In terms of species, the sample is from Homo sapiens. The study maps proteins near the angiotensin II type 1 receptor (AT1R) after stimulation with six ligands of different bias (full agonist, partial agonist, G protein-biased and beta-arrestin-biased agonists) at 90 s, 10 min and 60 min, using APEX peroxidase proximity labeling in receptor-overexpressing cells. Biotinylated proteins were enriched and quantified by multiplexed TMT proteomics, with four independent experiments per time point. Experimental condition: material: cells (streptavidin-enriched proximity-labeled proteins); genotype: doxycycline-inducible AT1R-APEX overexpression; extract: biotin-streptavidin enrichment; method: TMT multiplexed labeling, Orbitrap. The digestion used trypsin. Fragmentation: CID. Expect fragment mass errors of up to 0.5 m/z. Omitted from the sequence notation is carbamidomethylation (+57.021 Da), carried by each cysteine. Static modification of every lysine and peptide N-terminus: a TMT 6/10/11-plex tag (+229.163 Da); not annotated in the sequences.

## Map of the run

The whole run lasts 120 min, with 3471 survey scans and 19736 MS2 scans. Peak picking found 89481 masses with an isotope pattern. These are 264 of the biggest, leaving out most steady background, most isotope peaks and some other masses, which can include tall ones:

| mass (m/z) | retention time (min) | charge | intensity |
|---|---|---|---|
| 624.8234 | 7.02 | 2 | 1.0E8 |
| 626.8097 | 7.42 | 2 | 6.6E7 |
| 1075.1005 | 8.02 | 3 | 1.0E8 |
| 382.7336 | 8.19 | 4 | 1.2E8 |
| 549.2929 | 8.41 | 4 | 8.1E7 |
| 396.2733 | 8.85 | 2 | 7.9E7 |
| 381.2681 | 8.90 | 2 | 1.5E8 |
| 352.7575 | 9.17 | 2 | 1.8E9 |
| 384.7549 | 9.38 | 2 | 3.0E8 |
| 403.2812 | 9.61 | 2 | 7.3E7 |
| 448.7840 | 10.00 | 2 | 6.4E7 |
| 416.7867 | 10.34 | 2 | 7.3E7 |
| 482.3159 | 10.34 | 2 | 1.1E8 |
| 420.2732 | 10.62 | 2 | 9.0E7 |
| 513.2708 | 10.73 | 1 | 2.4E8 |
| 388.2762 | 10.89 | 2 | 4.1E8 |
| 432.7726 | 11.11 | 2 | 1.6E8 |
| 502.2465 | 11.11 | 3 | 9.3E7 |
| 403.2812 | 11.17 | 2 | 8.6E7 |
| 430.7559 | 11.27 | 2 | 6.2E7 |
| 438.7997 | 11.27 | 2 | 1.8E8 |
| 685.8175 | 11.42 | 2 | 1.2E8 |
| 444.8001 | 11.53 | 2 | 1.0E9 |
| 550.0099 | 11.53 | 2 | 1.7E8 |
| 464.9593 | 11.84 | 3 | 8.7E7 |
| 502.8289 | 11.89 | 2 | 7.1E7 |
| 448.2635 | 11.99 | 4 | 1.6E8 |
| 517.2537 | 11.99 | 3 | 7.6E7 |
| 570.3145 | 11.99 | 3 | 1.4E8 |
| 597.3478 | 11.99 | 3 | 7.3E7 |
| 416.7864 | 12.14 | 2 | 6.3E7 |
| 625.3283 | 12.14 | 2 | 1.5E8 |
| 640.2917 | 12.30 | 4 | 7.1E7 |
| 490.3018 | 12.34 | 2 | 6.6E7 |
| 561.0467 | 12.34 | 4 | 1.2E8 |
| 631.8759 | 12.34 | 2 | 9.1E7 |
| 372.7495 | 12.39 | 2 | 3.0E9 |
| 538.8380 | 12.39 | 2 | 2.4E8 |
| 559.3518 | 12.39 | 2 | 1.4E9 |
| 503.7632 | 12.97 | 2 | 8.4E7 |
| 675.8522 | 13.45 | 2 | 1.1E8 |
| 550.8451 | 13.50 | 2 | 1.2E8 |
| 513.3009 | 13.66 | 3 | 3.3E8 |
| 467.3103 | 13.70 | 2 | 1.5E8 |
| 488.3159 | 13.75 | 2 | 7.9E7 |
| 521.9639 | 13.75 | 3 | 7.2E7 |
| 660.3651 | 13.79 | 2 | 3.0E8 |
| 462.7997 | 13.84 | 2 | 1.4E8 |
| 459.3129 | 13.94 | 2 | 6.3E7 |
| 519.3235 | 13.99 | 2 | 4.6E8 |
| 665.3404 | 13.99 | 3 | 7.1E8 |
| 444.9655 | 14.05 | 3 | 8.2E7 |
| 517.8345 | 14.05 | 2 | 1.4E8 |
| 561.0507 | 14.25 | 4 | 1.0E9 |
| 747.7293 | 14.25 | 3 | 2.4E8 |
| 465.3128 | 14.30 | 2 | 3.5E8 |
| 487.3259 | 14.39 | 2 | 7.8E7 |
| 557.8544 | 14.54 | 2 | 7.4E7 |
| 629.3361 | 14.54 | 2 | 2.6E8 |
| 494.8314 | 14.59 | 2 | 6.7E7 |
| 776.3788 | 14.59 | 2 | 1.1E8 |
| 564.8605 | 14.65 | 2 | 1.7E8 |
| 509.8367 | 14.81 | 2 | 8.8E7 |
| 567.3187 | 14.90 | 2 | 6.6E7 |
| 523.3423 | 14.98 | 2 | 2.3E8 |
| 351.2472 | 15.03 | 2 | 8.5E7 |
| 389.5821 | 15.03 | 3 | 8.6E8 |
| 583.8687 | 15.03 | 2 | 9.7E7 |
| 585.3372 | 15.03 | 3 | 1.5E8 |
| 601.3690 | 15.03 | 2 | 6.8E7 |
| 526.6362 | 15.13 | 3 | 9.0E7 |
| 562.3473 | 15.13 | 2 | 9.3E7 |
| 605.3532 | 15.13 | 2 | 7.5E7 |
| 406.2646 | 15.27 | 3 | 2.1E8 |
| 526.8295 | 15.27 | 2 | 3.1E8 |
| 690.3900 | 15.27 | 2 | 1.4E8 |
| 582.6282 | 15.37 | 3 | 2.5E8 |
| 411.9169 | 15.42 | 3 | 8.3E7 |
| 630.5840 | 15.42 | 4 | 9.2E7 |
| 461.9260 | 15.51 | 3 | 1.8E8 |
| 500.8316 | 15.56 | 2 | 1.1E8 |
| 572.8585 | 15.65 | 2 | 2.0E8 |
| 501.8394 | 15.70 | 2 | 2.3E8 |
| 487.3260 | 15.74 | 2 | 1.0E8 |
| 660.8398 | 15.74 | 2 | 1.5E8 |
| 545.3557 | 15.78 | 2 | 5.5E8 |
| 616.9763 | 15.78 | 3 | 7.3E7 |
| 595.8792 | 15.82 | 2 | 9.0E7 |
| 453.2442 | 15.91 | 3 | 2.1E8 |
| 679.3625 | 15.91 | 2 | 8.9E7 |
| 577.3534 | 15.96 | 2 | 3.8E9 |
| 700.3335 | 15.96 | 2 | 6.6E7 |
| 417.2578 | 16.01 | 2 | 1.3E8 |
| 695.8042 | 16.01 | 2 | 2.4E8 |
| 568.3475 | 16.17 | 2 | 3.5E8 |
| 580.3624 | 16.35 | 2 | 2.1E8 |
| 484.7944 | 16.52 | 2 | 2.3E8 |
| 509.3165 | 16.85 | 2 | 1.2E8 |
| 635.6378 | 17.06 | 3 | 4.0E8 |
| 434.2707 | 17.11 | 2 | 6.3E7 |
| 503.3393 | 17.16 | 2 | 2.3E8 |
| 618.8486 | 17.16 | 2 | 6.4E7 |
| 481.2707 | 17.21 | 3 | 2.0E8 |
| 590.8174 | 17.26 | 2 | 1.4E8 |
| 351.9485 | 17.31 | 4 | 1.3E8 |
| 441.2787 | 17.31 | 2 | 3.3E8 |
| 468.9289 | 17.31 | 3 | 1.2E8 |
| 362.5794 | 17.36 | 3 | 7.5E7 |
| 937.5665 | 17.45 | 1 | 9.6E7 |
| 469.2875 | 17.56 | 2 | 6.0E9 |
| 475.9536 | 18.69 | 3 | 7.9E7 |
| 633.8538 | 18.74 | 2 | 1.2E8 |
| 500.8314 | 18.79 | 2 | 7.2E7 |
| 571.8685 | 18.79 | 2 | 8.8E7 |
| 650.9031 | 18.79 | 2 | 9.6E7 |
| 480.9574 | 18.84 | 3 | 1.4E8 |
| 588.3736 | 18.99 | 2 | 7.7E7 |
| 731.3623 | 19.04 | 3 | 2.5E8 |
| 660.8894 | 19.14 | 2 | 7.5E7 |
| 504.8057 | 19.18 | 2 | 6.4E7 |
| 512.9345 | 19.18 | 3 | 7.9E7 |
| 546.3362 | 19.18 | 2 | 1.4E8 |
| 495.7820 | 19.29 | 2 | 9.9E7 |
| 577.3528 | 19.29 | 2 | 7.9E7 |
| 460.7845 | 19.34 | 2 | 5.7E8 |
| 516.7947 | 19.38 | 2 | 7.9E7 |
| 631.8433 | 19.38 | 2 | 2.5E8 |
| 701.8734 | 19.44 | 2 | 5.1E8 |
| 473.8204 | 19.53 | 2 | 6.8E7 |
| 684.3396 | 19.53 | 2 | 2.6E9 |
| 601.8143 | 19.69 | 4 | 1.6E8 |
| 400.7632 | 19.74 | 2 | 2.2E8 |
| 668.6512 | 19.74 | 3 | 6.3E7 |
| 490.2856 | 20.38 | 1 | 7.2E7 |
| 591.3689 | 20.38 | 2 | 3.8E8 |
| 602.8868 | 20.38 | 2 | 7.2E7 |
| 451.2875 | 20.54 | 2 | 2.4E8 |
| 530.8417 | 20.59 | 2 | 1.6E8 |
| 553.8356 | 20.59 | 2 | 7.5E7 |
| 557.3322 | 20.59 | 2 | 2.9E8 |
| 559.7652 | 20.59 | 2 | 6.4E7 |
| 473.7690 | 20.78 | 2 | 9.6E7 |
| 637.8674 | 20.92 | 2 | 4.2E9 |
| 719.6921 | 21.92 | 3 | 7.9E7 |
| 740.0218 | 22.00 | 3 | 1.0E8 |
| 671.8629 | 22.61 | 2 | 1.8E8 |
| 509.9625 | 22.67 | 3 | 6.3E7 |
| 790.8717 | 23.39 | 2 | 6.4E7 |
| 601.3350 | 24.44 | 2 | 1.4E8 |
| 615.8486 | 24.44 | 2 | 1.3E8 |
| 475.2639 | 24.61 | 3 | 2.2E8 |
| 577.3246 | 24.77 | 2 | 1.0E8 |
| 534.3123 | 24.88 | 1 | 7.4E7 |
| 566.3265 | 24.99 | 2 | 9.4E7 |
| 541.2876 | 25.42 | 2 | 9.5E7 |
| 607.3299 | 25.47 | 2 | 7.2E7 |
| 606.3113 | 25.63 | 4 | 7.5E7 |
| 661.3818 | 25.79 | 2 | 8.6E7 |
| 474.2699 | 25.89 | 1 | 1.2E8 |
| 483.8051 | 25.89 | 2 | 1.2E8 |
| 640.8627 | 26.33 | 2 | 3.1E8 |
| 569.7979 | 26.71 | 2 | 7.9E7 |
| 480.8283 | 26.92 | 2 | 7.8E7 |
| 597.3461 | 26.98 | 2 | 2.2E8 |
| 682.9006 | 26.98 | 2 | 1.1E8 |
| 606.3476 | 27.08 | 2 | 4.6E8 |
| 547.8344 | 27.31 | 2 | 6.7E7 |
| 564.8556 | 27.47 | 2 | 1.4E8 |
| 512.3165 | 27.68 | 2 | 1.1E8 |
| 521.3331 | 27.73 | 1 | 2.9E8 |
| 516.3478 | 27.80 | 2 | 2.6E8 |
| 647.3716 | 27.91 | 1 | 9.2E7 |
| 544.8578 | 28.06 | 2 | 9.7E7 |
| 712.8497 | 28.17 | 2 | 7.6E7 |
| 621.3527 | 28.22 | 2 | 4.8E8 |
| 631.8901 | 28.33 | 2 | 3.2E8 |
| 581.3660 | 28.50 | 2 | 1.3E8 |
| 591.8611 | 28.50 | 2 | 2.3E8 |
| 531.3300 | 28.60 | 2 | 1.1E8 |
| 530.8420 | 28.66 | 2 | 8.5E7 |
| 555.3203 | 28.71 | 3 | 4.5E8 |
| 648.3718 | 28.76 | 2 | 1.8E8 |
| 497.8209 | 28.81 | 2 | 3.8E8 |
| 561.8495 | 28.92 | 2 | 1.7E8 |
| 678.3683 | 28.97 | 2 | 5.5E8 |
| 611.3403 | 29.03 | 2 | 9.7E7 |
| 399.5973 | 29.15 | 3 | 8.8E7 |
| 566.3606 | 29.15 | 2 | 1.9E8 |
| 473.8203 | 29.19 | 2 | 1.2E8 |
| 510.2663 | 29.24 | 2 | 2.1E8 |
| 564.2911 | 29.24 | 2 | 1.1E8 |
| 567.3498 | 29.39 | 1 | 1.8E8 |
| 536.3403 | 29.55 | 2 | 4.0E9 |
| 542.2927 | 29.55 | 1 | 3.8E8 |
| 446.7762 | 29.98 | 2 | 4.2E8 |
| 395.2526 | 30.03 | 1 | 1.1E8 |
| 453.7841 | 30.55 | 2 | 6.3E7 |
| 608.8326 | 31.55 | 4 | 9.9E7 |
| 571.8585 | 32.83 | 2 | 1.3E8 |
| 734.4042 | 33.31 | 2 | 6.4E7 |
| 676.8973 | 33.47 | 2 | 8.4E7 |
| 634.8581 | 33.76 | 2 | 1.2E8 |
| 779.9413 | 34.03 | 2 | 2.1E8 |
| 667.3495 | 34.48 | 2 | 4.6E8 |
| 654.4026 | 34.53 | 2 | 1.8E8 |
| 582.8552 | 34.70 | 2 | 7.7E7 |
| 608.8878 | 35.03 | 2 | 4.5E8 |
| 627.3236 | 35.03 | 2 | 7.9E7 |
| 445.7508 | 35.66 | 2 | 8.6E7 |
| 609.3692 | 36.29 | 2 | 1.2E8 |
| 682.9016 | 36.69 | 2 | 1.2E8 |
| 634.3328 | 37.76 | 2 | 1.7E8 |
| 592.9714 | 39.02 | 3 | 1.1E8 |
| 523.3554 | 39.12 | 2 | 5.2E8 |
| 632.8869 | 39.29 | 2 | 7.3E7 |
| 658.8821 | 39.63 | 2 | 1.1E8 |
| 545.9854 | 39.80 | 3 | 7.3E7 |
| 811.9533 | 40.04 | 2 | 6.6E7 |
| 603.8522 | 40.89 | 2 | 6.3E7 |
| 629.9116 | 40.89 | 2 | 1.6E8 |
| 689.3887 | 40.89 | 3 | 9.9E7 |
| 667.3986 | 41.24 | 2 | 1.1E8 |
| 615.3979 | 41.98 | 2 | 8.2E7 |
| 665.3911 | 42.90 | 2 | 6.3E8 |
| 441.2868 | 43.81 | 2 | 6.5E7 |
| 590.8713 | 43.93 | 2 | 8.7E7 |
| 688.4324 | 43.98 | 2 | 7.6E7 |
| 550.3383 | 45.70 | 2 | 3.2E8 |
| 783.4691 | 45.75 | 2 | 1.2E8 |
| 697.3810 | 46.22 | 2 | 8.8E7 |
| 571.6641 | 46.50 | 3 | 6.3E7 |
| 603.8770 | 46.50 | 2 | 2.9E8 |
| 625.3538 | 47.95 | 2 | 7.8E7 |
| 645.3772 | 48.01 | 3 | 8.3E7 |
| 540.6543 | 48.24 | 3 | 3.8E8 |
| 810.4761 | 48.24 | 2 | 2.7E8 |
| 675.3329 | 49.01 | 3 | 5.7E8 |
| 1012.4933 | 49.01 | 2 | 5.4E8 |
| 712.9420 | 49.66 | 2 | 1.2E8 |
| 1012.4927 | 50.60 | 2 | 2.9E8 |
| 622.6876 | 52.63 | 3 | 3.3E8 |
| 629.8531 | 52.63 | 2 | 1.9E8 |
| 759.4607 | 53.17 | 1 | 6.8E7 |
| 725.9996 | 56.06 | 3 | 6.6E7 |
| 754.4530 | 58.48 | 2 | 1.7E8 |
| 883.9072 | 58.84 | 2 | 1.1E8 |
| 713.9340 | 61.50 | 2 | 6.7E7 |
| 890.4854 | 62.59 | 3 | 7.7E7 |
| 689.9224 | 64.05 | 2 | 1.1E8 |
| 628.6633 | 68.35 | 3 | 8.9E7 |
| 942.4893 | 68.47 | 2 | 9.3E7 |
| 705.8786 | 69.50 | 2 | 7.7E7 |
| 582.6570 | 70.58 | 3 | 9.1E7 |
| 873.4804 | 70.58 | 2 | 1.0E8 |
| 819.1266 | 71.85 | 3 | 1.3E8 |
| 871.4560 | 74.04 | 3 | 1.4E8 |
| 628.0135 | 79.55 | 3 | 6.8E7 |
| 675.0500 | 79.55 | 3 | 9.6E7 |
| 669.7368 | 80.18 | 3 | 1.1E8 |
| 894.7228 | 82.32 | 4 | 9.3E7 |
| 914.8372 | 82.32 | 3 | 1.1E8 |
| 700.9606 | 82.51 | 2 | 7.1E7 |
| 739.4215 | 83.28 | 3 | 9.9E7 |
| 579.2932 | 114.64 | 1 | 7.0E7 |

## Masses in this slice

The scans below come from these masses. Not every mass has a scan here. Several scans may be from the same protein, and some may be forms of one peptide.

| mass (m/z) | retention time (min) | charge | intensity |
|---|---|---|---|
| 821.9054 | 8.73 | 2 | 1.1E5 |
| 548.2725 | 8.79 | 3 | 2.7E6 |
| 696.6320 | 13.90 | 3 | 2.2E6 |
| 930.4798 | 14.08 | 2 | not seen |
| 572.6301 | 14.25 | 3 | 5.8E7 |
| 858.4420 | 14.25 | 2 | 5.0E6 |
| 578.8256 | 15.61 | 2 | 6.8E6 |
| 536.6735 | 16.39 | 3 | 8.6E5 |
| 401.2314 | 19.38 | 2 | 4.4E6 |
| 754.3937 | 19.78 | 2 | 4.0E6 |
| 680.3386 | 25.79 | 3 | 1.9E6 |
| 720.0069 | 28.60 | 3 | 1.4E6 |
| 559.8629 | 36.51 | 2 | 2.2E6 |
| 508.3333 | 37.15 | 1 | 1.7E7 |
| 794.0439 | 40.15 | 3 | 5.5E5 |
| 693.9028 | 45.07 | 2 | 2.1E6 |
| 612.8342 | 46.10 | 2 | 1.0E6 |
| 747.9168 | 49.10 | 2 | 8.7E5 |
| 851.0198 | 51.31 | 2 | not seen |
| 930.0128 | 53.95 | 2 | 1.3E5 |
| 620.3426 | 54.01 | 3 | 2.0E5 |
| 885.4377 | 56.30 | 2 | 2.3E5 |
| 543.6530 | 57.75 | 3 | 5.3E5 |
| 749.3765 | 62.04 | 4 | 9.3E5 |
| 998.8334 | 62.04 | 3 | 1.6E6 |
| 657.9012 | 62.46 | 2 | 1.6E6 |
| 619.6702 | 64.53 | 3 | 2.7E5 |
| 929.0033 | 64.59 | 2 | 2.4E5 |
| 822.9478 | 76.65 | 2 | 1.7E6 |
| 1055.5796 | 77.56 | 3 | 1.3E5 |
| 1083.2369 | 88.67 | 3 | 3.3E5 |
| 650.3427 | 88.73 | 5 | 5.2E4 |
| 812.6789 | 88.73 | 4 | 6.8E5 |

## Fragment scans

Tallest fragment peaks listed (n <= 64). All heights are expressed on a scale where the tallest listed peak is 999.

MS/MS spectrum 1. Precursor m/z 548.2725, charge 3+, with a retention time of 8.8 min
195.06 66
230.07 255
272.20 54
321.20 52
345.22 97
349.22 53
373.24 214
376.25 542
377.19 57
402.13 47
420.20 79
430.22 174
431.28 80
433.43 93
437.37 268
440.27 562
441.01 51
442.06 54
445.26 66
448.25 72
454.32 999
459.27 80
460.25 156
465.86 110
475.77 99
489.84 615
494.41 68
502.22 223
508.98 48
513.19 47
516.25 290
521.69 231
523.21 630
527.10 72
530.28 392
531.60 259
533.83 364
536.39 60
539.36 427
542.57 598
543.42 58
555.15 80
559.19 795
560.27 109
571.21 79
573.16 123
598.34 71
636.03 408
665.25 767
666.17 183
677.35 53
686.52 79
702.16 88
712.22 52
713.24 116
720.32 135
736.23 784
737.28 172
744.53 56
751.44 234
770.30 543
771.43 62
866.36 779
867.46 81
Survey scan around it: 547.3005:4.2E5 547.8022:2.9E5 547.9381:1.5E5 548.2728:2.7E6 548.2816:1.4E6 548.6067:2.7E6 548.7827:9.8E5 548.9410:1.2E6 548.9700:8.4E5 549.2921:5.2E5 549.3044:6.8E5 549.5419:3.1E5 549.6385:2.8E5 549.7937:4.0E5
Proposed peptide: AEEPGGHAYETPR
Confidence: 0.99
From: Pleckstrin homology domain-containing family A member 6 (PLEKHA6, Q9Y2H5)
What each peak is: 272.20 y_2+ | 373.24 y_3+ | 402.13 a_2+ | 430.22 b_2+ | 437.37 y_7++ | 454.32 b_7++ | 465.86 y_8++ | 489.84 b_8++ | 494.41 y_9++ | 502.22 y_4+ | 559.19 b_3+ | 560.27 b_3+ iso1 | 571.21 b_9++ | 636.03 b_10++ | 665.25 y_5+ | 666.17 y_5+ iso1 | 713.24 b_5+ | 736.23 y_6+ | 737.28 y_6+ iso1 | 770.30 b_6+ | 771.43 b_6+ iso1

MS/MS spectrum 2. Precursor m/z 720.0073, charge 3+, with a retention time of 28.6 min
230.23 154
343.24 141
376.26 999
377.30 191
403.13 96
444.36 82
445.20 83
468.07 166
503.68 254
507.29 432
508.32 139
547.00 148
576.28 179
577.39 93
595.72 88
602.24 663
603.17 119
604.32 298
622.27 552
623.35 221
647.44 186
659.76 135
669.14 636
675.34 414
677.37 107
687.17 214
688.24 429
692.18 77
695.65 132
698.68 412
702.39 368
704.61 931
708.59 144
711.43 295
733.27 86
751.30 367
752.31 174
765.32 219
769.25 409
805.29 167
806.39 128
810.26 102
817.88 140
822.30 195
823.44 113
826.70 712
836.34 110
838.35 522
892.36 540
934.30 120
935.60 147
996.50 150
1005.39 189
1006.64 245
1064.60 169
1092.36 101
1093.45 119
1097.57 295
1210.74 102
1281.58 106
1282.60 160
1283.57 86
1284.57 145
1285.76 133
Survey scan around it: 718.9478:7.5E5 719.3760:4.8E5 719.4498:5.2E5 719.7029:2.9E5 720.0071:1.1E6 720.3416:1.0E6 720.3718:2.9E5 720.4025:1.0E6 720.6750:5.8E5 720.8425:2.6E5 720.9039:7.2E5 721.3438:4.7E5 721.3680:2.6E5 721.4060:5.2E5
Proposed peptide: SQMTQEASDEAEDMK
Confidence: 0.99
From: Ankycorbin (RAI14, Q9P0K7)
What each peak is: 376.26 y_1+ | 377.30 y_1+ iso1 | 445.20 b_2+ | 503.68 b_7++ | 507.29 y_2+ | 508.32 y_2+ iso1 | 547.00 b_8++ | 576.28 b_3+ | 622.27 y_3+ | 623.35 y_3+ iso1 | 659.76 b_10-H2O++ | 669.14 b_10++ | 677.37 y_10++ or b_4+ | 704.61 b_11++ | 733.27 y_4-H2O+ | 751.30 y_4+ | 752.31 y_4+ iso1 | 769.25 b_12++ | 805.29 b_5+ or y_5-NH3+ | 822.30 y_5+ | 823.44 y_5+ iso1 | 826.70 b_13++ | 892.36 b_14++ | 934.30 b_6+ | 1005.39 b_7+ | 1092.36 b_8+

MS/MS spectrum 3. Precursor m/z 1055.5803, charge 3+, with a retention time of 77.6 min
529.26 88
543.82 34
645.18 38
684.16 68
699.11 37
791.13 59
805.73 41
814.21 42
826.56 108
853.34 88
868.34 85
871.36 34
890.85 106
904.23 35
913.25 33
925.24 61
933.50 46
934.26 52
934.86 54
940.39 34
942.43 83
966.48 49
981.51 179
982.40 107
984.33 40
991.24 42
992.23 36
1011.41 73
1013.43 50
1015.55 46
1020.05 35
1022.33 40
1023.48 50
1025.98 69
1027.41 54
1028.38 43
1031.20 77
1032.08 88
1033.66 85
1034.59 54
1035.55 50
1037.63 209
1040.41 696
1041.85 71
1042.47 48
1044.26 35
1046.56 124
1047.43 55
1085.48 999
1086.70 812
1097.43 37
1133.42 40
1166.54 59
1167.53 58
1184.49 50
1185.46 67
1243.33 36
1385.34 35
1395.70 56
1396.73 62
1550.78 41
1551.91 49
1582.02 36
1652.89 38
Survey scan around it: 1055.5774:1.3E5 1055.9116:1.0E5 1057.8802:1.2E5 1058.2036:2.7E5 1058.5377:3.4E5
Proposed peptide: EVAPQVSLLTQGGAAQSLVPPGASLATESR selected as M+1
Confidence: 0.55
From: A-kinase anchor protein 13 (AKAP13, Q12802), if the peptide is right
What each peak is: 529.26 b_3+ | 826.56 b_15++ | 853.34 b_6+ | 890.85 b_16++ | 940.39 b_7+ | 981.51 b_18-H2O++ | 1040.41 b_19++ | 1085.48 y_11+ | 1184.49 y_12+ | 1395.70 b_11+ | 1396.73 b_11+ iso1

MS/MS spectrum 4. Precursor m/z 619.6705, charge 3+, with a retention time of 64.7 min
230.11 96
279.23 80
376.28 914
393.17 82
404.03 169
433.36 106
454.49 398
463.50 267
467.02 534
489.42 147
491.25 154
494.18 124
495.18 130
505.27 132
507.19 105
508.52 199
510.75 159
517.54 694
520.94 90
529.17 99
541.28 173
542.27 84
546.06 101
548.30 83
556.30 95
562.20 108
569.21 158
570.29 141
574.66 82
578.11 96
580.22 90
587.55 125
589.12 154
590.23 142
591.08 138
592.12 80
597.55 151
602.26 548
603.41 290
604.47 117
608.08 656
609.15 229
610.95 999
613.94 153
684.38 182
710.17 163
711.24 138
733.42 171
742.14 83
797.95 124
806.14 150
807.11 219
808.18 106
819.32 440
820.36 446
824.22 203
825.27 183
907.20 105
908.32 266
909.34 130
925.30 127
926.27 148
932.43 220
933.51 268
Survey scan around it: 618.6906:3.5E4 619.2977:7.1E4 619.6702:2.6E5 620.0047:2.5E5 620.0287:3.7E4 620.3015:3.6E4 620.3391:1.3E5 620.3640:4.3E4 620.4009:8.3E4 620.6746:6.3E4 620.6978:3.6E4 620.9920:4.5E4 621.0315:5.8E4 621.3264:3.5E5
Proposed peptide: IVVYDITNTDTFAR
Confidence: 0.99
From: Ras-related protein Rab-5C (RAB5C, P51148)
What each peak is: 393.17 y_3+ | 494.18 y_4+ | 517.54 b_7++ | 541.28 b_3+ | 609.15 y_5+ | 710.17 y_6+ | 819.32 b_5+ | 824.22 y_7+ | 925.30 y_8+ | 932.43 b_6+

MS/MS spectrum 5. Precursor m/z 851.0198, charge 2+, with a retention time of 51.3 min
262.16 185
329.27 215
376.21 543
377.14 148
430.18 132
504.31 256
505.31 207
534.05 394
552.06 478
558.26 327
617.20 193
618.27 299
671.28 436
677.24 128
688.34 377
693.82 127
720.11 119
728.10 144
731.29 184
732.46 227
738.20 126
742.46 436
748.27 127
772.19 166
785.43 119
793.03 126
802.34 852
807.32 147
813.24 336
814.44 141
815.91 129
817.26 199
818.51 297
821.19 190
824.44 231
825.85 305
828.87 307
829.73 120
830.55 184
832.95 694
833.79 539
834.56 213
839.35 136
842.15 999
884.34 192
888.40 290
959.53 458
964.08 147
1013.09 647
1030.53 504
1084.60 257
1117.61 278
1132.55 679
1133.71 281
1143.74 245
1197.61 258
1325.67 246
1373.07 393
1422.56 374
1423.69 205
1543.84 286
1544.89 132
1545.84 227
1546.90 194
Proposed peptide: VTQLAAAEALQK
Confidence: 0.99
From: Nicastrin (NCSTN, Q92542)
What each peak is: 329.27 b_1+ | 376.21 y_1+ | 377.14 y_1+ iso1 | 430.18 b_2+ | 504.31 y_2+ | 558.26 b_3+ | 617.20 y_3+ | 671.28 b_4+ | 688.34 y_4+ | 742.46 b_5+ | 785.43 a_6+ | 813.24 b_6+ | 814.44 b_6+ iso1 | 817.26 y_5+ | 842.15 prec-H2O++ | 884.34 b_7+ | 888.40 y_6+ | 959.53 y_7+ | 1030.53 y_8+ | 1084.60 b_9+ | 1143.74 y_9+ | 1197.61 b_10+ | 1325.67 b_11+

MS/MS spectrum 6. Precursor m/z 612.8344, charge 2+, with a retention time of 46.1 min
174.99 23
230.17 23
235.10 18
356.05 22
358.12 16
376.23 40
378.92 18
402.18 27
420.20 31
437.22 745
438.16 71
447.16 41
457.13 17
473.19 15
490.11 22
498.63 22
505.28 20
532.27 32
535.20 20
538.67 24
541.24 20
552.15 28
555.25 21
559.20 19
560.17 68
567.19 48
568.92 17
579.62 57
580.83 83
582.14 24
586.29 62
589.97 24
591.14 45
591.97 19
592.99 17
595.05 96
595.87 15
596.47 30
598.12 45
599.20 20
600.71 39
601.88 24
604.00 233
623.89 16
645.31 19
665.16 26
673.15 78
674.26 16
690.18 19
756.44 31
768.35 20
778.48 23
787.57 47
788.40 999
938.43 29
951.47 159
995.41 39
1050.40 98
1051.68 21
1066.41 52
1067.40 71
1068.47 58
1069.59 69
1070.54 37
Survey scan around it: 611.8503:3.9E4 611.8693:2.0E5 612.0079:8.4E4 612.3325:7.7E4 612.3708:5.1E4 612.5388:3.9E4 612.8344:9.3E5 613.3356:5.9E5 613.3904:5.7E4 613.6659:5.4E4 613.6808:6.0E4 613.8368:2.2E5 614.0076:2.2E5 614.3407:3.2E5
Proposed peptide: GCLLDYVR
Confidence: 0.99
From: Epidermal growth factor receptor (EGFR, P00533)
What each peak is: 174.99 y_1+ | 420.20 y_3-NH3+ | 437.22 y_3+ | 438.16 y_3+ iso1 | 447.16 b_2+ | 532.27 a_3+ | 552.15 y_4+ | 560.17 b_3+ | 604.00 prec-H2O++ | 778.48 y_6+ | 788.40 b_5+ | 938.43 y_7+ | 951.47 b_6+ | 1050.40 b_7+

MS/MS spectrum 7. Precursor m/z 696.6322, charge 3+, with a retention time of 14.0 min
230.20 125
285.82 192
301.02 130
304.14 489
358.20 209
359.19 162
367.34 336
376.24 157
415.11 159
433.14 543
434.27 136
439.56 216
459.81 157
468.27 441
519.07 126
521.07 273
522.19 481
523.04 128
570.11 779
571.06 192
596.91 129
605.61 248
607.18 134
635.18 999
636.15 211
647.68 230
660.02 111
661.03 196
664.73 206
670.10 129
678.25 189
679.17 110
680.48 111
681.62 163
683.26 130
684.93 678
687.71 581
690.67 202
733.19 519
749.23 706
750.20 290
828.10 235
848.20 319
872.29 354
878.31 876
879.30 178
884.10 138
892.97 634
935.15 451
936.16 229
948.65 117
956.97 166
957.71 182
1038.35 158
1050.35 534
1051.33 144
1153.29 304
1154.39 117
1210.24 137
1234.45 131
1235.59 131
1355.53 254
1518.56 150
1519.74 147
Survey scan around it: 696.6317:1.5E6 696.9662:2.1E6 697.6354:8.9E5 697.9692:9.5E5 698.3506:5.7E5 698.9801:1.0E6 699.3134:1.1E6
Proposed peptide: EYINECDSDYHEER
Confidence: 0.99
From: Ubiquitin carboxyl-terminal hydrolase 9X (USP9X, Q93008)
What each peak is: 285.82 y_4++ or y_2-H2O+ | 304.14 y_2+ | 367.34 y_5++ | 415.11 y_3-H2O+ | 433.14 y_3+ | 434.27 y_3+ iso1 | 468.27 y_7++ | 522.19 b_2+ | 523.04 b_2+ iso1 | 570.11 y_4+ | 571.06 y_4+ iso1 | 605.61 y_9++ | 607.18 a_3+ | 635.18 b_3+ | 636.15 b_3+ iso1 | 670.10 y_10++ | 678.25 b_9++ | 690.67 prec-H2O+++ | 733.19 y_5+ | 749.23 b_4+ | 750.20 b_4+ iso1 | 828.10 b_11++ | 848.20 y_6+ | 878.31 b_5+ | 879.30 b_5+ iso1 | 892.97 b_12++ | 935.15 y_7+ | 936.16 y_7+ iso1 | 957.71 b_13++ | 1038.35 b_6+ | 1050.35 y_8+ | 1051.33 y_8+ iso1 | 1153.29 b_7+ | 1154.39 b_7+ iso1 | 1210.24 y_9+ | 1355.53 b_9+ | 1518.56 b_10+ | 1519.74 b_10+ iso1

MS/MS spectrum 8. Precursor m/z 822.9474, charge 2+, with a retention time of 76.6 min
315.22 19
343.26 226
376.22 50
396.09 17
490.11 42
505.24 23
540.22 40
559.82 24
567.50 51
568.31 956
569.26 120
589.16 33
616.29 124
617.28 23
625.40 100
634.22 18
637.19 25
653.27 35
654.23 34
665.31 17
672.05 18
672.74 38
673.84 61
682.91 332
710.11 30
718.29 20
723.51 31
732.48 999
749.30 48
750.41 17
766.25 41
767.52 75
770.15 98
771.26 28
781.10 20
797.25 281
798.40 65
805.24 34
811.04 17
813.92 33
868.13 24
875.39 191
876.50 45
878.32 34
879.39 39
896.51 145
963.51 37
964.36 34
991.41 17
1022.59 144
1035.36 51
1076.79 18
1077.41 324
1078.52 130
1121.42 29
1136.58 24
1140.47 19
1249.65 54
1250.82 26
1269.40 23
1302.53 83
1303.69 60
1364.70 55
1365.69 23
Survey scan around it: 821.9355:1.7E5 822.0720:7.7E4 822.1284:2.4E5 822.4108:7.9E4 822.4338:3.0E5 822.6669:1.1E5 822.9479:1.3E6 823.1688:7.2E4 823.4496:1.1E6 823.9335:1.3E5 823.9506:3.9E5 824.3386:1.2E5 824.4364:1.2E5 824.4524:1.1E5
Proposed peptide: LPQPPICTIDVY
Confidence: 0.99
From: Epidermal growth factor receptor (EGFR, P00533) (or a close relative)
What each peak is: 315.22 a_1+ | 343.26 b_1+ | 396.09 y_3+ | 540.22 a_3+ | 568.31 b_3+ | 569.26 b_3+ iso1 | 637.19 a_4+ | 665.31 b_4+ | 770.15 y_6+ | 771.26 y_6+ iso1 | 813.92 prec-H2O++ | 875.39 b_6+ | 876.50 b_6+ iso1 | 1035.36 b_7+ | 1077.41 y_9+ | 1078.52 y_9+ iso1 | 1136.58 b_8+ | 1249.65 b_9+ | 1250.82 b_9+ iso1 | 1302.53 y_11+ | 1303.69 y_11+ iso1 | 1364.70 b_10+ | 1365.69 b_10+ iso1

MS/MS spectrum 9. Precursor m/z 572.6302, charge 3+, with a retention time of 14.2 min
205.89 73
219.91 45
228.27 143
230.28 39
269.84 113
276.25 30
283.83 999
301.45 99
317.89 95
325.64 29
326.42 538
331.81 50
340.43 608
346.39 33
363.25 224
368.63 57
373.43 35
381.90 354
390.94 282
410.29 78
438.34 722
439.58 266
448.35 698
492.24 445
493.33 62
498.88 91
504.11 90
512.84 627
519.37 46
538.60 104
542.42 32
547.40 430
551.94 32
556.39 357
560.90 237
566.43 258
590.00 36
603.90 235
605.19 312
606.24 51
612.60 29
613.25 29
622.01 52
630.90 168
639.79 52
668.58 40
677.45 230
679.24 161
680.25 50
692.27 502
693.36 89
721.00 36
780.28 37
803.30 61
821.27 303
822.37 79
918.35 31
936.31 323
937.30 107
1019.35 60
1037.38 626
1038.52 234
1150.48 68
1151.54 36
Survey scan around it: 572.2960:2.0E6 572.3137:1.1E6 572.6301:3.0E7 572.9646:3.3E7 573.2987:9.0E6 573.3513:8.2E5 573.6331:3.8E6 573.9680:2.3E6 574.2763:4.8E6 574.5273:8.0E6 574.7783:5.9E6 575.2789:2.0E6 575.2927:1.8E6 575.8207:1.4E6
Proposed peptide: AHQITDESLESTR
Confidence: 0.99
From: Synaptosomal-associated protein 23 (SNAP23, O00161)
What each peak is: 276.25 y_2+ | 283.83 b_3++ | 340.43 b_4++ | 363.25 y_3+ | 390.94 b_5++ | 410.29 a_2+ | 438.34 b_2+ | 448.35 b_6++ | 492.24 y_4+ | 493.33 y_4+ iso1 | 504.11 b_7-H2O++ or b_7-NH3++ | 512.84 b_7++ | 519.37 y_9++ | 547.40 b_8-H2O++ | 556.39 b_8++ | 603.90 b_9-H2O++ | 605.19 y_5+ | 606.24 y_5+ iso1 | 630.90 y_11-H2O++ | 639.79 y_11++ | 677.45 b_10++ | 679.24 b_4+ | 680.25 b_4+ iso1 | 692.27 y_6+ | 693.36 y_6+ iso1 | 721.00 b_11++ | 780.28 b_5+ | 803.30 y_7-H2O+ | 821.27 y_7+ | 822.37 y_7+ iso1 | 918.35 y_8-H2O+ | 936.31 y_8+ | 937.30 y_8+ iso1 | 1019.35 y_9-H2O+ | 1037.38 y_9+ | 1038.52 y_9+ iso1 | 1150.48 y_10+ | 1151.54 y_10+ iso1

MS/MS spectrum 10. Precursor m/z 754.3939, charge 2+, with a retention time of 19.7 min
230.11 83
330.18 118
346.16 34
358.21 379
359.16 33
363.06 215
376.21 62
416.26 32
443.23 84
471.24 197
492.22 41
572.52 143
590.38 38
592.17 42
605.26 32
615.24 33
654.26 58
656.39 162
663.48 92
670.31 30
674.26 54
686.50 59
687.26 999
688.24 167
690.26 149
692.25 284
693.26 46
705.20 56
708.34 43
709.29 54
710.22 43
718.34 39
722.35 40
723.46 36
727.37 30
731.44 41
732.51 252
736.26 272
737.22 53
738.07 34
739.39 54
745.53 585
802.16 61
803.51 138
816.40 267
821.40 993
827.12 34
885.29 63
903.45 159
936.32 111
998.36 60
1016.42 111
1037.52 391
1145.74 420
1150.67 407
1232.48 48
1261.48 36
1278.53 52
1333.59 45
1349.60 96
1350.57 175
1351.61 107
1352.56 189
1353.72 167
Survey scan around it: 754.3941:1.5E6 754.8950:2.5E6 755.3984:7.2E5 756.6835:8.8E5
Compared with scan 9, this peptide measures about 208.10 Da lighter. Recurring here: that scan's y_3+, y_4+, y_5+, y_6+, y_7+, y_8+, y_9+ and y_10+. Shifted by that mass: that scan's b_4+ to 471.24 (b_2+ here), b_5+ to 572.52 (b_3+ here).
Proposed peptide: QITDESLESTR
Confidence: 0.99
From: Synaptosomal-associated protein 23 (SNAP23, O00161)
What each peak is: 330.18 a_1+ | 346.16 y_3-NH3+ | 358.21 b_1+ | 359.16 b_1+ iso1 | 363.06 y_3+ | 443.23 a_2+ | 471.24 b_2+ | 492.22 y_4+ | 572.52 b_3+ | 605.26 y_5+ | 670.31 b_4-NH3+ | 674.26 y_6-H2O+ | 687.26 b_4+ | 688.24 b_4+ iso1 | 692.25 y_6+ | 693.26 y_6+ iso1 | 745.53 prec-H2O++ | 803.51 y_7-H2O+ | 816.40 b_5+ | 821.40 y_7+ | 885.29 b_6-H2O+ | 903.45 b_6+ | 936.32 y_8+ | 1016.42 b_7+ | 1037.52 y_9+ | 1145.74 b_8+ | 1150.67 y_10+ | 1232.48 b_9+ | 1333.59 b_10+

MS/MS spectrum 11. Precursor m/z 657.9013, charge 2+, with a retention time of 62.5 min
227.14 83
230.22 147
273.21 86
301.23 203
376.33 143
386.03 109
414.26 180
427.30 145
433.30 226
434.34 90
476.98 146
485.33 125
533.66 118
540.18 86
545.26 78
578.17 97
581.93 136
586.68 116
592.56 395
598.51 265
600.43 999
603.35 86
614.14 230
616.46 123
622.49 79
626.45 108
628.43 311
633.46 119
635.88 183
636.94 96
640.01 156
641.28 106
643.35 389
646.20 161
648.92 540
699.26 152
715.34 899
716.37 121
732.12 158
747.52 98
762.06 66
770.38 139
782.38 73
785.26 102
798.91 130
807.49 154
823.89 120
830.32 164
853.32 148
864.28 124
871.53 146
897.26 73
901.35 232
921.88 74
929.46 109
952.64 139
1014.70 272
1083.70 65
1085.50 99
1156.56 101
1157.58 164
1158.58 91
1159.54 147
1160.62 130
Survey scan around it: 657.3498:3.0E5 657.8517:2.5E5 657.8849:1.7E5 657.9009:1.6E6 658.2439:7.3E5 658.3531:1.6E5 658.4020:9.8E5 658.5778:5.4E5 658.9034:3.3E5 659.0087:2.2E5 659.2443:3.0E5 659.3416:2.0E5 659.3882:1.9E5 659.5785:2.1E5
Proposed peptide: ALADVATVLGR
Confidence: 0.99
From: Nicastrin (NCSTN, Q92542)
What each peak is: 273.21 a_1+ or y_5++ | 301.23 b_1+ | 414.26 b_2+ | 427.30 y_4-NH3+ | 485.33 b_3+ | 545.26 y_5+ | 600.43 b_4+ | 616.46 y_6+ | 648.92 prec-H2O++ | 699.26 b_5+ | 715.34 y_7+ | 716.37 y_7+ iso1 | 770.38 b_6+ | 830.32 y_8+ | 871.53 b_7+ | 901.35 y_9+ | 952.64 b_8-H2O+ | 1014.70 y_10+ | 1083.70 b_9+

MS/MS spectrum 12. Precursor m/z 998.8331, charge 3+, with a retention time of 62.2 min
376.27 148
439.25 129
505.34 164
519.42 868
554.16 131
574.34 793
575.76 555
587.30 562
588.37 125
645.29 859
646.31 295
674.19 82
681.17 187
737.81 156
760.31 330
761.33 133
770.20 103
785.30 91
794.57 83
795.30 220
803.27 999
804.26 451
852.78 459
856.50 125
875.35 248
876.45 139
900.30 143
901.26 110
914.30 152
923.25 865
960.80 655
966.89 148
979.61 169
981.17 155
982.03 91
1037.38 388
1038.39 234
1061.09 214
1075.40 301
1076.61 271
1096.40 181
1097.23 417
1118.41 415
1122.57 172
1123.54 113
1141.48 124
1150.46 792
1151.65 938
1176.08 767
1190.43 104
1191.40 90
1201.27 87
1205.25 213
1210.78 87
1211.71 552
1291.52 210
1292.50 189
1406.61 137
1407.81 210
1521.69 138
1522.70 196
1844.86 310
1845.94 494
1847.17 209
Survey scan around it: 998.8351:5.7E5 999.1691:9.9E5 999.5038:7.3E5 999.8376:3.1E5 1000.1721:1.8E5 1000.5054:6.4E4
Proposed peptide: IEDSEPHIPLIDDTDAEDDAPTK
Confidence: 0.99
From: Plasma membrane calcium-transporting ATPase 1 (ATP2B1, P20020)
What each peak is: 376.27 y_1+ | 519.42 b_7++ | 574.34 y_3+ | 575.76 b_8++ | 587.30 b_3+ | 588.37 b_3+ iso1 | 645.29 y_4+ | 646.31 y_4+ iso1 | 674.19 b_4+ | 737.81 b_11++ | 760.31 y_5+ | 785.30 b_5-H2O+ | 795.30 b_12++ | 803.27 b_5+ | 804.26 b_5+ iso1 | 852.78 b_13++ | 875.35 y_6+ | 876.45 y_6+ iso1 | 900.30 b_6+ | 914.30 y_15-NH3++ or y_15-H2O++ | 923.25 y_15++ | 960.80 b_15++ | 979.61 y_16++ | 1037.38 b_7+ | 1038.39 b_7+ iso1 | 1075.40 y_8+ | 1096.40 y_18++ | 1118.41 b_18++ | 1150.46 b_8+ | 1190.43 y_9+ | 1191.40 y_9+ iso1 | 1210.78 b_20++ | 1291.52 y_10+ | 1292.50 y_10+ iso1 | 1406.61 y_11+ | 1521.69 y_12+ | 1844.86 y_15+

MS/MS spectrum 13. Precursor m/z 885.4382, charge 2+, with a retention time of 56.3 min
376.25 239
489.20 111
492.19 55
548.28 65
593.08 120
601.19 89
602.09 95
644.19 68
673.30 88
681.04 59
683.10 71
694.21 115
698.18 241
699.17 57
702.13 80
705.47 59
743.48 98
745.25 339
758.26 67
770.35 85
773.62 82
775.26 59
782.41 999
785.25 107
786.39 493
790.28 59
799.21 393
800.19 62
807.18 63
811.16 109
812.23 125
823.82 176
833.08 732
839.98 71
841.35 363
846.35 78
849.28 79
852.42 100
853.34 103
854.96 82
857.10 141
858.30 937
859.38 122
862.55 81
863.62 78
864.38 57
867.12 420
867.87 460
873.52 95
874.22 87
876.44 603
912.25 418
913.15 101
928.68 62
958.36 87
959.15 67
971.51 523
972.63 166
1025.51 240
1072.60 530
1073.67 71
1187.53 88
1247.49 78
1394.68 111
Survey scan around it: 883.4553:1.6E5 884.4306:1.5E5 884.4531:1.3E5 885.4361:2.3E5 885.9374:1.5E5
Proposed peptide: EASDIILTDDNFTS
Confidence: 0.70
From: Plasma membrane calcium-transporting ATPase 1 (ATP2B1, P20020) (or a close relative), if the peptide is right
What each peak is: 489.20 a_3+ | 681.04 y_6-NH3+ | 698.18 y_6+ | 699.17 y_6+ iso1 | 745.25 b_5+ | 799.21 y_7+ | 800.19 y_7+ iso1 | 858.30 b_6+ | 859.38 b_6+ iso1 | 876.44 prec-H2O++ | 912.25 y_8+ | 913.15 y_8+ iso1 | 971.51 b_7+ | 972.63 b_7+ iso1 | 1025.51 y_9+ | 1072.60 b_8+ | 1073.67 b_8+ iso1 | 1187.53 b_9+

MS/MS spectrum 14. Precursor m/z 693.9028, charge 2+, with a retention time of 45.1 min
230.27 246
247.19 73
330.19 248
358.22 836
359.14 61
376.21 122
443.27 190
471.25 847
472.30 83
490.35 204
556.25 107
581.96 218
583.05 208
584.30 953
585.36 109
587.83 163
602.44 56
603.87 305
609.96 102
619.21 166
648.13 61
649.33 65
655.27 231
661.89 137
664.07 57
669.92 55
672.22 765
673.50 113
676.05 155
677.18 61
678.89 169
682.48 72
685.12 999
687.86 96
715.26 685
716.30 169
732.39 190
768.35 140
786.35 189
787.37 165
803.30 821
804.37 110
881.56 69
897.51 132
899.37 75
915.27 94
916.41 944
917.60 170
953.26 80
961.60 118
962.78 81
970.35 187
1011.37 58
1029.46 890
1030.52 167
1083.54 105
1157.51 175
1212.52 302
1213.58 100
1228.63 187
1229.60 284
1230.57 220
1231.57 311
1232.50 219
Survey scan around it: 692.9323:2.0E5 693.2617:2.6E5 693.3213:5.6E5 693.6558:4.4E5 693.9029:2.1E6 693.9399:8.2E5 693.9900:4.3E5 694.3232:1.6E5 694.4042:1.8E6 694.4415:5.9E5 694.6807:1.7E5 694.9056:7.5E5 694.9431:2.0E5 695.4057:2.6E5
Proposed peptide: QIIMPSAIER
Confidence: 0.99
From: Ubiquitin carboxyl-terminal hydrolase 9X (USP9X, Q93008)
What each peak is: 330.19 a_1+ | 358.22 b_1+ | 359.14 b_1+ iso1 | 443.27 a_2+ | 471.25 b_2+ | 472.30 b_2+ iso1 | 556.25 a_3+ | 584.30 b_3+ | 585.36 b_3+ iso1 | 655.27 y_6-NH3+ | 672.22 y_6+ | 685.12 prec-H2O++ | 715.26 b_4+ | 716.30 b_4+ iso1 | 803.30 y_7+ | 804.37 y_7+ iso1 | 881.56 b_6-H2O+ | 916.41 y_8+ | 917.60 y_8+ iso1 | 970.35 b_7+ | 1011.37 y_9-H2O+ | 1029.46 y_9+ | 1030.52 y_9+ iso1 | 1083.54 b_8+ | 1212.52 b_9+ | 1213.58 b_9+ iso1

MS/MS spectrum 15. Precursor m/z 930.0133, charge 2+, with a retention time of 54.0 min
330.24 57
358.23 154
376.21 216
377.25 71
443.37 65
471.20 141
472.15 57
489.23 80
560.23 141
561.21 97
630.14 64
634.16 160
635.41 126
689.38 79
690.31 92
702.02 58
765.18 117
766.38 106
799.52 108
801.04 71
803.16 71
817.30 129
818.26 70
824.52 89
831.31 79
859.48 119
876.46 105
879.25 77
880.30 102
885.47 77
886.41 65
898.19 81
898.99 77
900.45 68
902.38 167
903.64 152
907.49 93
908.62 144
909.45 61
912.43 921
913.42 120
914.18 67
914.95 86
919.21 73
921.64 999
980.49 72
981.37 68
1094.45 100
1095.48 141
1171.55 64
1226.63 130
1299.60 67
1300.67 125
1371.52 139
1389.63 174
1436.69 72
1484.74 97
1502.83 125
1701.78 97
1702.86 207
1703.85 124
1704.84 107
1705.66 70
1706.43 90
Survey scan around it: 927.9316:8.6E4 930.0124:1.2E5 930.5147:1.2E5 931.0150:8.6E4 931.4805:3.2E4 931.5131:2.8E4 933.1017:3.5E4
Proposed peptide: QLYMNYQEALK
Confidence: 0.99
From: Ras-associated and pleckstrin homology domains-containing protein 1 (RAPH1, Q70E73)
What each peak is: 330.24 a_1+ | 358.23 b_1+ | 376.21 y_1+ | 377.25 y_1+ iso1 | 443.37 a_2+ | 471.20 b_2+ | 489.23 y_2+ | 560.23 y_3+ | 634.16 b_3+ | 689.38 y_4+ | 765.18 b_4+ | 817.30 y_5+ | 818.26 y_5+ iso1 | 879.25 b_5+ | 980.49 y_6+ | 1094.45 y_7+ | 1299.60 b_8+ | 1371.52 y_9-NH3+

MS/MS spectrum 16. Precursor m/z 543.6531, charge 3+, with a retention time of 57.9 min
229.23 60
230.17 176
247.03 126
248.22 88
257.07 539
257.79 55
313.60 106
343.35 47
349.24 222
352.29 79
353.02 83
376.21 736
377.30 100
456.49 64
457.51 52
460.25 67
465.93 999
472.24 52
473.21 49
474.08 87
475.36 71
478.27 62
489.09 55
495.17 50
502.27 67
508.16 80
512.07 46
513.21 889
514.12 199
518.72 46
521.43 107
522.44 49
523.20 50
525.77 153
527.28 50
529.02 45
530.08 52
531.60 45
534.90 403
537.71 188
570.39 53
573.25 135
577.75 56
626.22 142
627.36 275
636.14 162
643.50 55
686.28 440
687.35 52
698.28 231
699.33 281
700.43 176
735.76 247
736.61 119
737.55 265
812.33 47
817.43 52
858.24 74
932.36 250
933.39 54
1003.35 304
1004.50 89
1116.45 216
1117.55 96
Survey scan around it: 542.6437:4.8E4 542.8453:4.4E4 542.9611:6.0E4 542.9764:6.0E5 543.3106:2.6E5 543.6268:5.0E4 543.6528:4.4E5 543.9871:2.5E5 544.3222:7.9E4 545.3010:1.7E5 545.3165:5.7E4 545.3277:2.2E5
Proposed peptide: TELIMDAIHK
Confidence: 0.99
From: Proline-serine-threonine phosphatase-interacting protein 2 (PSTPIP2, Q9H939)
What each peak is: 257.07 y_2++ | 313.60 y_3++ | 349.24 y_4++ | 353.02 y_7+++ | 376.21 y_1+ | 377.30 y_1+ iso1 | 460.25 b_2+ | 472.24 y_6++ | 495.17 y_2-H2O+ | 502.27 b_7++ | 513.21 y_2+ | 514.12 y_2+ iso1 | 537.71 prec-H2O+++ | 573.25 b_3+ | 626.22 y_3+ | 627.36 b_9++ | 686.28 b_4+ | 687.35 b_4+ iso1 | 812.33 y_5+ | 817.43 b_5+ | 932.36 b_6+ | 933.39 b_6+ iso1 | 1003.35 b_7+ | 1004.50 b_7+ iso1 | 1116.45 b_8+ | 1117.55 b_8+ iso1

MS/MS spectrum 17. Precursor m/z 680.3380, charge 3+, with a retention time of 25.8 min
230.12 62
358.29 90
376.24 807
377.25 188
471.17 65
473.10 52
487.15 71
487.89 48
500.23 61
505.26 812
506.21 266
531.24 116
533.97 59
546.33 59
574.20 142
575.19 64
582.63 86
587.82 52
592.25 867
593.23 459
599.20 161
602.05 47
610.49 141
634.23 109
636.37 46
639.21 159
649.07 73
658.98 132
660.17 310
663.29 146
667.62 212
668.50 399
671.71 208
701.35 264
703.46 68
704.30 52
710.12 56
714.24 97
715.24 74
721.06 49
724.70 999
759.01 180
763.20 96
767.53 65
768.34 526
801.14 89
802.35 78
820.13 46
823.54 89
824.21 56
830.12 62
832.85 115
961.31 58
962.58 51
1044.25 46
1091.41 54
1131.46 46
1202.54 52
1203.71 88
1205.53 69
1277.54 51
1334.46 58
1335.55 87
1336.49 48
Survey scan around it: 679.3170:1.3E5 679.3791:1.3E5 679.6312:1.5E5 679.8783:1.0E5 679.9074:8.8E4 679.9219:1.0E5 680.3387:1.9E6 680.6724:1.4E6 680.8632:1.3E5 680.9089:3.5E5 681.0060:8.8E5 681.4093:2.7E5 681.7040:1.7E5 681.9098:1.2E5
Proposed peptide: QLQDSCEEDLSEK
Confidence: 0.99
From: Coiled-coil domain-containing protein 85C (CCDC85C, A6NKD9)
What each peak is: 358.29 b_1+ or y_1-H2O+ | 376.24 y_1+ | 377.25 y_1+ iso1 | 471.17 b_2+ | 487.15 y_2-H2O+ | 505.26 y_2+ | 506.21 y_2+ iso1 | 531.24 y_7-NH3++ or y_7-H2O++ | 574.20 y_3-H2O+ | 575.19 y_3-H2O+ iso1 | 592.25 y_3+ | 599.20 b_3+ | 610.49 b_8++ | 658.98 b_9-H2O++ | 663.29 y_9++ | 667.62 b_9++ | 714.24 b_4+ | 724.70 b_10++ | 759.01 b_11-H2O++ | 768.34 b_11++ | 823.54 b_12-H2O++ | 961.31 b_6+ | 1334.46 b_9+

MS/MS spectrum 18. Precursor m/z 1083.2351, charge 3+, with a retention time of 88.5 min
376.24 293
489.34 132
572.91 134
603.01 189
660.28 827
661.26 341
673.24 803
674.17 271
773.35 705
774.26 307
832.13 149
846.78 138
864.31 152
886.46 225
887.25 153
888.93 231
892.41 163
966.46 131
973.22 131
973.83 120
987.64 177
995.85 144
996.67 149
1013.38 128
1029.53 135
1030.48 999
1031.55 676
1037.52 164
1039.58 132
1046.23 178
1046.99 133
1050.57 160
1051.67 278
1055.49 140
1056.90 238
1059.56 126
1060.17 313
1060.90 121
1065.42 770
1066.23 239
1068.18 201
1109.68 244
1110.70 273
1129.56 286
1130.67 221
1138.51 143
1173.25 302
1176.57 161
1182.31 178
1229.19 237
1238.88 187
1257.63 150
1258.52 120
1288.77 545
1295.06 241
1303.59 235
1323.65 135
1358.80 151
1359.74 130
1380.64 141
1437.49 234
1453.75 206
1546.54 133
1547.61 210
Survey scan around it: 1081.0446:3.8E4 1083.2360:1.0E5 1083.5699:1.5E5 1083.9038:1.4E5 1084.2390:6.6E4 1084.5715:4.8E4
Proposed peptide: ITNDAREDEMEENLTQVGSILGNLK
Confidence: 0.99
From: Synaptosomal-associated protein 23 (SNAP23, O00161)
What each peak is: 376.24 y_1+ | 489.34 y_2+ | 572.91 b_8++ | 660.28 y_4+ | 661.26 y_4+ iso1 | 673.24 b_4+ | 674.17 b_4+ iso1 | 773.35 y_5+ | 774.26 y_5+ iso1 | 886.46 y_6+ | 888.93 b_13++ | 995.85 b_15++ | 1029.53 b_7+ | 1030.48 y_8+ | 1031.55 y_8+ iso1 | 1060.17 b_16++ | 1109.68 b_17++ | 1129.56 y_9+ | 1130.67 y_9+ iso1 | 1229.19 b_20-H2O++ | 1257.63 y_10+ | 1258.52 y_10+ iso1 | 1295.06 b_21++ | 1358.80 y_11+ | 1359.74 y_11+ iso1 | 1380.64 b_23++

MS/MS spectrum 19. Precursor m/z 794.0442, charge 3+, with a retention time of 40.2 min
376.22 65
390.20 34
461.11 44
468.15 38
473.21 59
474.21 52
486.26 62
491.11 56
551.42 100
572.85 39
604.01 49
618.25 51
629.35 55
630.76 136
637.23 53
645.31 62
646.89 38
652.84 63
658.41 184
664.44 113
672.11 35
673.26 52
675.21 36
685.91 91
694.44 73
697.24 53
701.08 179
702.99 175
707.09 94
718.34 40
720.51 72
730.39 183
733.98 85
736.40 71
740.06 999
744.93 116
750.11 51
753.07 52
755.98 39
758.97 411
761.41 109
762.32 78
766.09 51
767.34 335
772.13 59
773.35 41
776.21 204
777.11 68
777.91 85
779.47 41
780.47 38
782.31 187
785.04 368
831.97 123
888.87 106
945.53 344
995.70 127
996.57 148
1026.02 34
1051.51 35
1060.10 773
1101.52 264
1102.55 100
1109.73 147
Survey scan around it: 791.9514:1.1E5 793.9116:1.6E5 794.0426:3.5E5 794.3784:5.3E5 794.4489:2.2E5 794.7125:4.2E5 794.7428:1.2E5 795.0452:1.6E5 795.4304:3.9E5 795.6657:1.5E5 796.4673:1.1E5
Compared with scan 18, the neutral mass is about 867.57 Da lighter. Shared peaks include scan 18's b_4+, b_13++, b_16++ and b_17++. Moved by the same mass: that scan's y_10+ to 390.20 (y_4+ here), y_11+ to 491.11 (y_5+ here).
Proposed peptide: ITNDAREDEMEENLTQVGS
Confidence: 0.99
From: Synaptosomal-associated protein 23 (SNAP23, O00161)
What each peak is: 390.20 y_4+ | 473.21 y_5-H2O+ | 491.11 y_5+ | 673.26 b_4+ | 702.99 b_10++ | 718.34 y_7+ | 767.34 b_11++ | 831.97 b_12++ | 888.87 b_13++ | 945.53 b_14++ | 1060.10 b_16++ | 1109.73 b_17++

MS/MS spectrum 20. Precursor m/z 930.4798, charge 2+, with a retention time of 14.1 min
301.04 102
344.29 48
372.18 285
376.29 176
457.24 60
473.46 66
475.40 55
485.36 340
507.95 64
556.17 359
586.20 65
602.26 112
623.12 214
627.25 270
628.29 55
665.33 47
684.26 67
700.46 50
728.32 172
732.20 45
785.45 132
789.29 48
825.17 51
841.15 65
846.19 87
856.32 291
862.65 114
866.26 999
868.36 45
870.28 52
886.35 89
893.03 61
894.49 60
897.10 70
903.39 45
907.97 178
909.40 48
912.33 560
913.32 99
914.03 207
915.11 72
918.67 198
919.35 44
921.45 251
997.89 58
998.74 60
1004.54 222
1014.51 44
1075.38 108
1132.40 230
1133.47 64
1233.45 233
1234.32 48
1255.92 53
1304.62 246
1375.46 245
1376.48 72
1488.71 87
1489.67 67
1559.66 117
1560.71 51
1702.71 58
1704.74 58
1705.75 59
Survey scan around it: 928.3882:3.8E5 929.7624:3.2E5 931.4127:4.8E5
Proposed peptide: AALAATGAASGGGGGGGGAGSR
Confidence: 0.99
From: Coiled-coil domain-containing protein 85C (CCDC85C, A6NKD9)
What each peak is: 301.04 b_1+ | 344.29 a_2+ | 372.18 b_2+ | 457.24 a_3+ | 485.36 b_3+ | 556.17 b_4+ | 627.25 b_5+ | 628.29 b_5+ iso1 | 700.46 a_6+ | 728.32 b_6+ | 732.20 y_10+ | 785.45 b_7+ | 789.29 y_11+ | 846.19 y_12+ | 856.32 b_8+ | 909.40 b_9-H2O+ | 921.45 prec-H2O++ | 1004.54 y_14+ | 1014.51 b_10+ | 1075.38 y_15+ | 1132.40 y_16+ | 1133.47 y_16+ iso1 | 1233.45 y_17+ | 1234.32 y_17+ iso1 | 1304.62 y_18+ | 1375.46 y_19+ | 1376.48 y_19+ iso1 | 1488.71 y_20+ | 1489.67 y_20+ iso1 | 1559.66 y_21+ | 1560.71 y_21+ iso1

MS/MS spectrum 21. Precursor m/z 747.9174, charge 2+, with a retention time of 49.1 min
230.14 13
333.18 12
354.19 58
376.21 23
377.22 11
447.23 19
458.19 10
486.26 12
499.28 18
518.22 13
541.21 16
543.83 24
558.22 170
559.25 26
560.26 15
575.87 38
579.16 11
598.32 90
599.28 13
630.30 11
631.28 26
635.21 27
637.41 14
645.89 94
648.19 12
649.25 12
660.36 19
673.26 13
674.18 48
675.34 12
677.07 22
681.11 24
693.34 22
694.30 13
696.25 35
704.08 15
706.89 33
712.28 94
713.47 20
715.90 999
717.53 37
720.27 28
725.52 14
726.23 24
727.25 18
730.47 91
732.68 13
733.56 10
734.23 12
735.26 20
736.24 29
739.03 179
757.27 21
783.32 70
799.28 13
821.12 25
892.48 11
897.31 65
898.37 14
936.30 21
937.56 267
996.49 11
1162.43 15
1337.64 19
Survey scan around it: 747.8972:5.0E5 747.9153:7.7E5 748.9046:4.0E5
Proposed peptide: VAVVNPQPQQW
Confidence: 0.99
From: Ras-associated and pleckstrin homology domains-containing protein 1 (RAPH1, Q70E73)
What each peak is: 558.22 y_4+ | 559.25 y_4+ iso1 | 598.32 b_4+ | 599.28 b_4+ iso1 | 712.28 b_5+ | 713.47 b_5+ iso1 | 739.03 prec-H2O++ | 783.32 y_6+ | 897.31 y_7+ | 898.37 y_7+ iso1 | 937.56 b_7+

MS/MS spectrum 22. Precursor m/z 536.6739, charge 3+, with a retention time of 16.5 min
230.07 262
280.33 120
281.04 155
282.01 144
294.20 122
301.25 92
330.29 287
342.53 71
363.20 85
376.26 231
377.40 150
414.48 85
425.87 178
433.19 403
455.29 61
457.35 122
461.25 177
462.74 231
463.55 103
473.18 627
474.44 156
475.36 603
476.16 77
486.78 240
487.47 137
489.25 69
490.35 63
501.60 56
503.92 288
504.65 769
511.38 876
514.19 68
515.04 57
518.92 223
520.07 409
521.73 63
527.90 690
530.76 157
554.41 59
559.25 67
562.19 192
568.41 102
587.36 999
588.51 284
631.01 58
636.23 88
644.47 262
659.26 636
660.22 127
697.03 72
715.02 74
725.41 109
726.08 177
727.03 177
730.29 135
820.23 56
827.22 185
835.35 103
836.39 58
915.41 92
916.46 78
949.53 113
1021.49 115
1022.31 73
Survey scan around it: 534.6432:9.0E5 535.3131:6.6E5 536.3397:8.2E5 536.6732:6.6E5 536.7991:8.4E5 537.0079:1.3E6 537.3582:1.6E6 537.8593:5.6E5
Proposed peptide: KPPPAPEGK
Confidence: 0.99
From: La-related protein 1 (LARP1, Q6PKG0)
What each peak is: 294.20 b_1++ | 330.29 y_4++ | 376.26 y_1+ | 414.48 y_6++ | 433.19 y_2+ | 462.74 y_7++ | 475.36 b_5++ | 511.38 y_8++ | 530.76 prec-H2O+++ | 559.25 a_1+ | 562.19 y_3+ | 587.36 b_1+ | 659.26 y_4+ | 660.22 y_4+ iso1 | 730.29 y_5+ | 949.53 b_5+ | 1021.49 y_8+ | 1022.31 y_8+ iso1

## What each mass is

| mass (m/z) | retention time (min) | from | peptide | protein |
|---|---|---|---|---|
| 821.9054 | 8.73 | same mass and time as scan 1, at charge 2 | AEEPGGHAYETPR | PLEKHA6 |
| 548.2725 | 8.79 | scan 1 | AEEPGGHAYETPR | PLEKHA6 |
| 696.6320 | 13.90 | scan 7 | EYINECDSDYHEER | USP9X |
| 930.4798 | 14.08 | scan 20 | AALAATGAASGGGGGGGGAGSR | CCDC85C |
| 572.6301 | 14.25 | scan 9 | AHQITDESLESTR | SNAP23 |
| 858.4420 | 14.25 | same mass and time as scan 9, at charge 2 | AHQITDESLESTR | SNAP23 |
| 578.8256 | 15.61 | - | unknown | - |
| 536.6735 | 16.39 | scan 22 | KPPPAPEGK | LARP1 |
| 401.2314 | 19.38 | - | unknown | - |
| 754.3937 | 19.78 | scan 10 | QITDESLESTR | SNAP23 |
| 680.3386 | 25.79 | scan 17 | QLQDSCEEDLSEK | CCDC85C |
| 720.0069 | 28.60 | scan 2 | SQMTQEASDEAEDMK | RAI14 |
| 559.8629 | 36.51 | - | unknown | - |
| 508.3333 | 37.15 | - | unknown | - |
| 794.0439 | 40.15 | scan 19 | ITNDAREDEMEENLTQVGS | SNAP23 |
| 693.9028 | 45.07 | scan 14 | QIIMPSAIER | USP9X |
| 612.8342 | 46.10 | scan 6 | GCLLDYVR | EGFR |
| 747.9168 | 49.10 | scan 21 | VAVVNPQPQQW | RAPH1 |
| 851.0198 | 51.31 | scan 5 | VTQLAAAEALQK | NCSTN |
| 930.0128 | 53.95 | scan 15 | QLYMNYQEALK | RAPH1 |
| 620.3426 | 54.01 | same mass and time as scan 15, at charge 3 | QLYMNYQEALK | RAPH1 |
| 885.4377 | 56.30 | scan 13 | EASDIILTDDNFTS (uncertain) | ATP2B1 (or a close relative), if the peptide is right |
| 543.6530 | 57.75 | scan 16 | TELIMDAIHK | PSTPIP2 |
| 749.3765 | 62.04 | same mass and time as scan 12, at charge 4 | IEDSEPHIPLIDDTDAEDDAPTK | ATP2B1 |
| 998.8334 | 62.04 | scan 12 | IEDSEPHIPLIDDTDAEDDAPTK | ATP2B1 |
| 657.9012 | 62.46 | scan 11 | ALADVATVLGR | NCSTN |
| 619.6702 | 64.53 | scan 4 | IVVYDITNTDTFAR | RAB5C |
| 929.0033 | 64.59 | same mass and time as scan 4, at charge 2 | IVVYDITNTDTFAR | RAB5C |
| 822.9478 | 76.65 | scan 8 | LPQPPICTIDVY | EGFR (or a close relative) |
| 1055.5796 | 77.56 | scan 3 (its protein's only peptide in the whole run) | EVAPQVSLLTQGGAAQSLVPPGASLATESR selected as M+1 (uncertain) | AKAP13, if the peptide is right (rests on one peptide) |
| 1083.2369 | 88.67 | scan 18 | ITNDAREDEMEENLTQVGSILGNLK | SNAP23 |
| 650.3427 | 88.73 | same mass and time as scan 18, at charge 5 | ITNDAREDEMEENLTQVGSILGNLK | SNAP23 |
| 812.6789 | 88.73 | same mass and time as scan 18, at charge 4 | ITNDAREDEMEENLTQVGSILGNLK | SNAP23 |

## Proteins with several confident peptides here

- Scans 5 and 11: 2 peptides of Nicastrin (NCSTN, Q92542). These scans cover residues 303-314 and 486-496 of its 709 residues.
- Scans 6 and 8: 2 peptides of Epidermal growth factor receptor (EGFR, P00533). These scans cover residues 796-803 and 933-944 of its 1210 residues. 1 of the peptides could also come from a close relative.
- Scans 7 and 14: 2 peptides of Ubiquitin carboxyl-terminal hydrolase 9X (USP9X, Q93008). These scans cover residues 859-872 and 1980-1989 of its 2554 residues.
- Scans 9, 10, 18 and 19: 4 peptides of Synaptosomal-associated protein 23 (SNAP23, O00161). These scans cover residues 13-25 and 143-167 of its 211 residues.
- Scans 15 and 21: 2 peptides of Ras-associated and pleckstrin homology domains-containing protein 1 (RAPH1, Q70E73). These scans cover residues 508-518 and 1101-1111 of its 1250 residues.
- Scans 17 and 20: 2 peptides of Coiled-coil domain-containing protein 85C (CCDC85C, A6NKD9). These scans cover residues 156-177 and 368-380 of its 419 residues.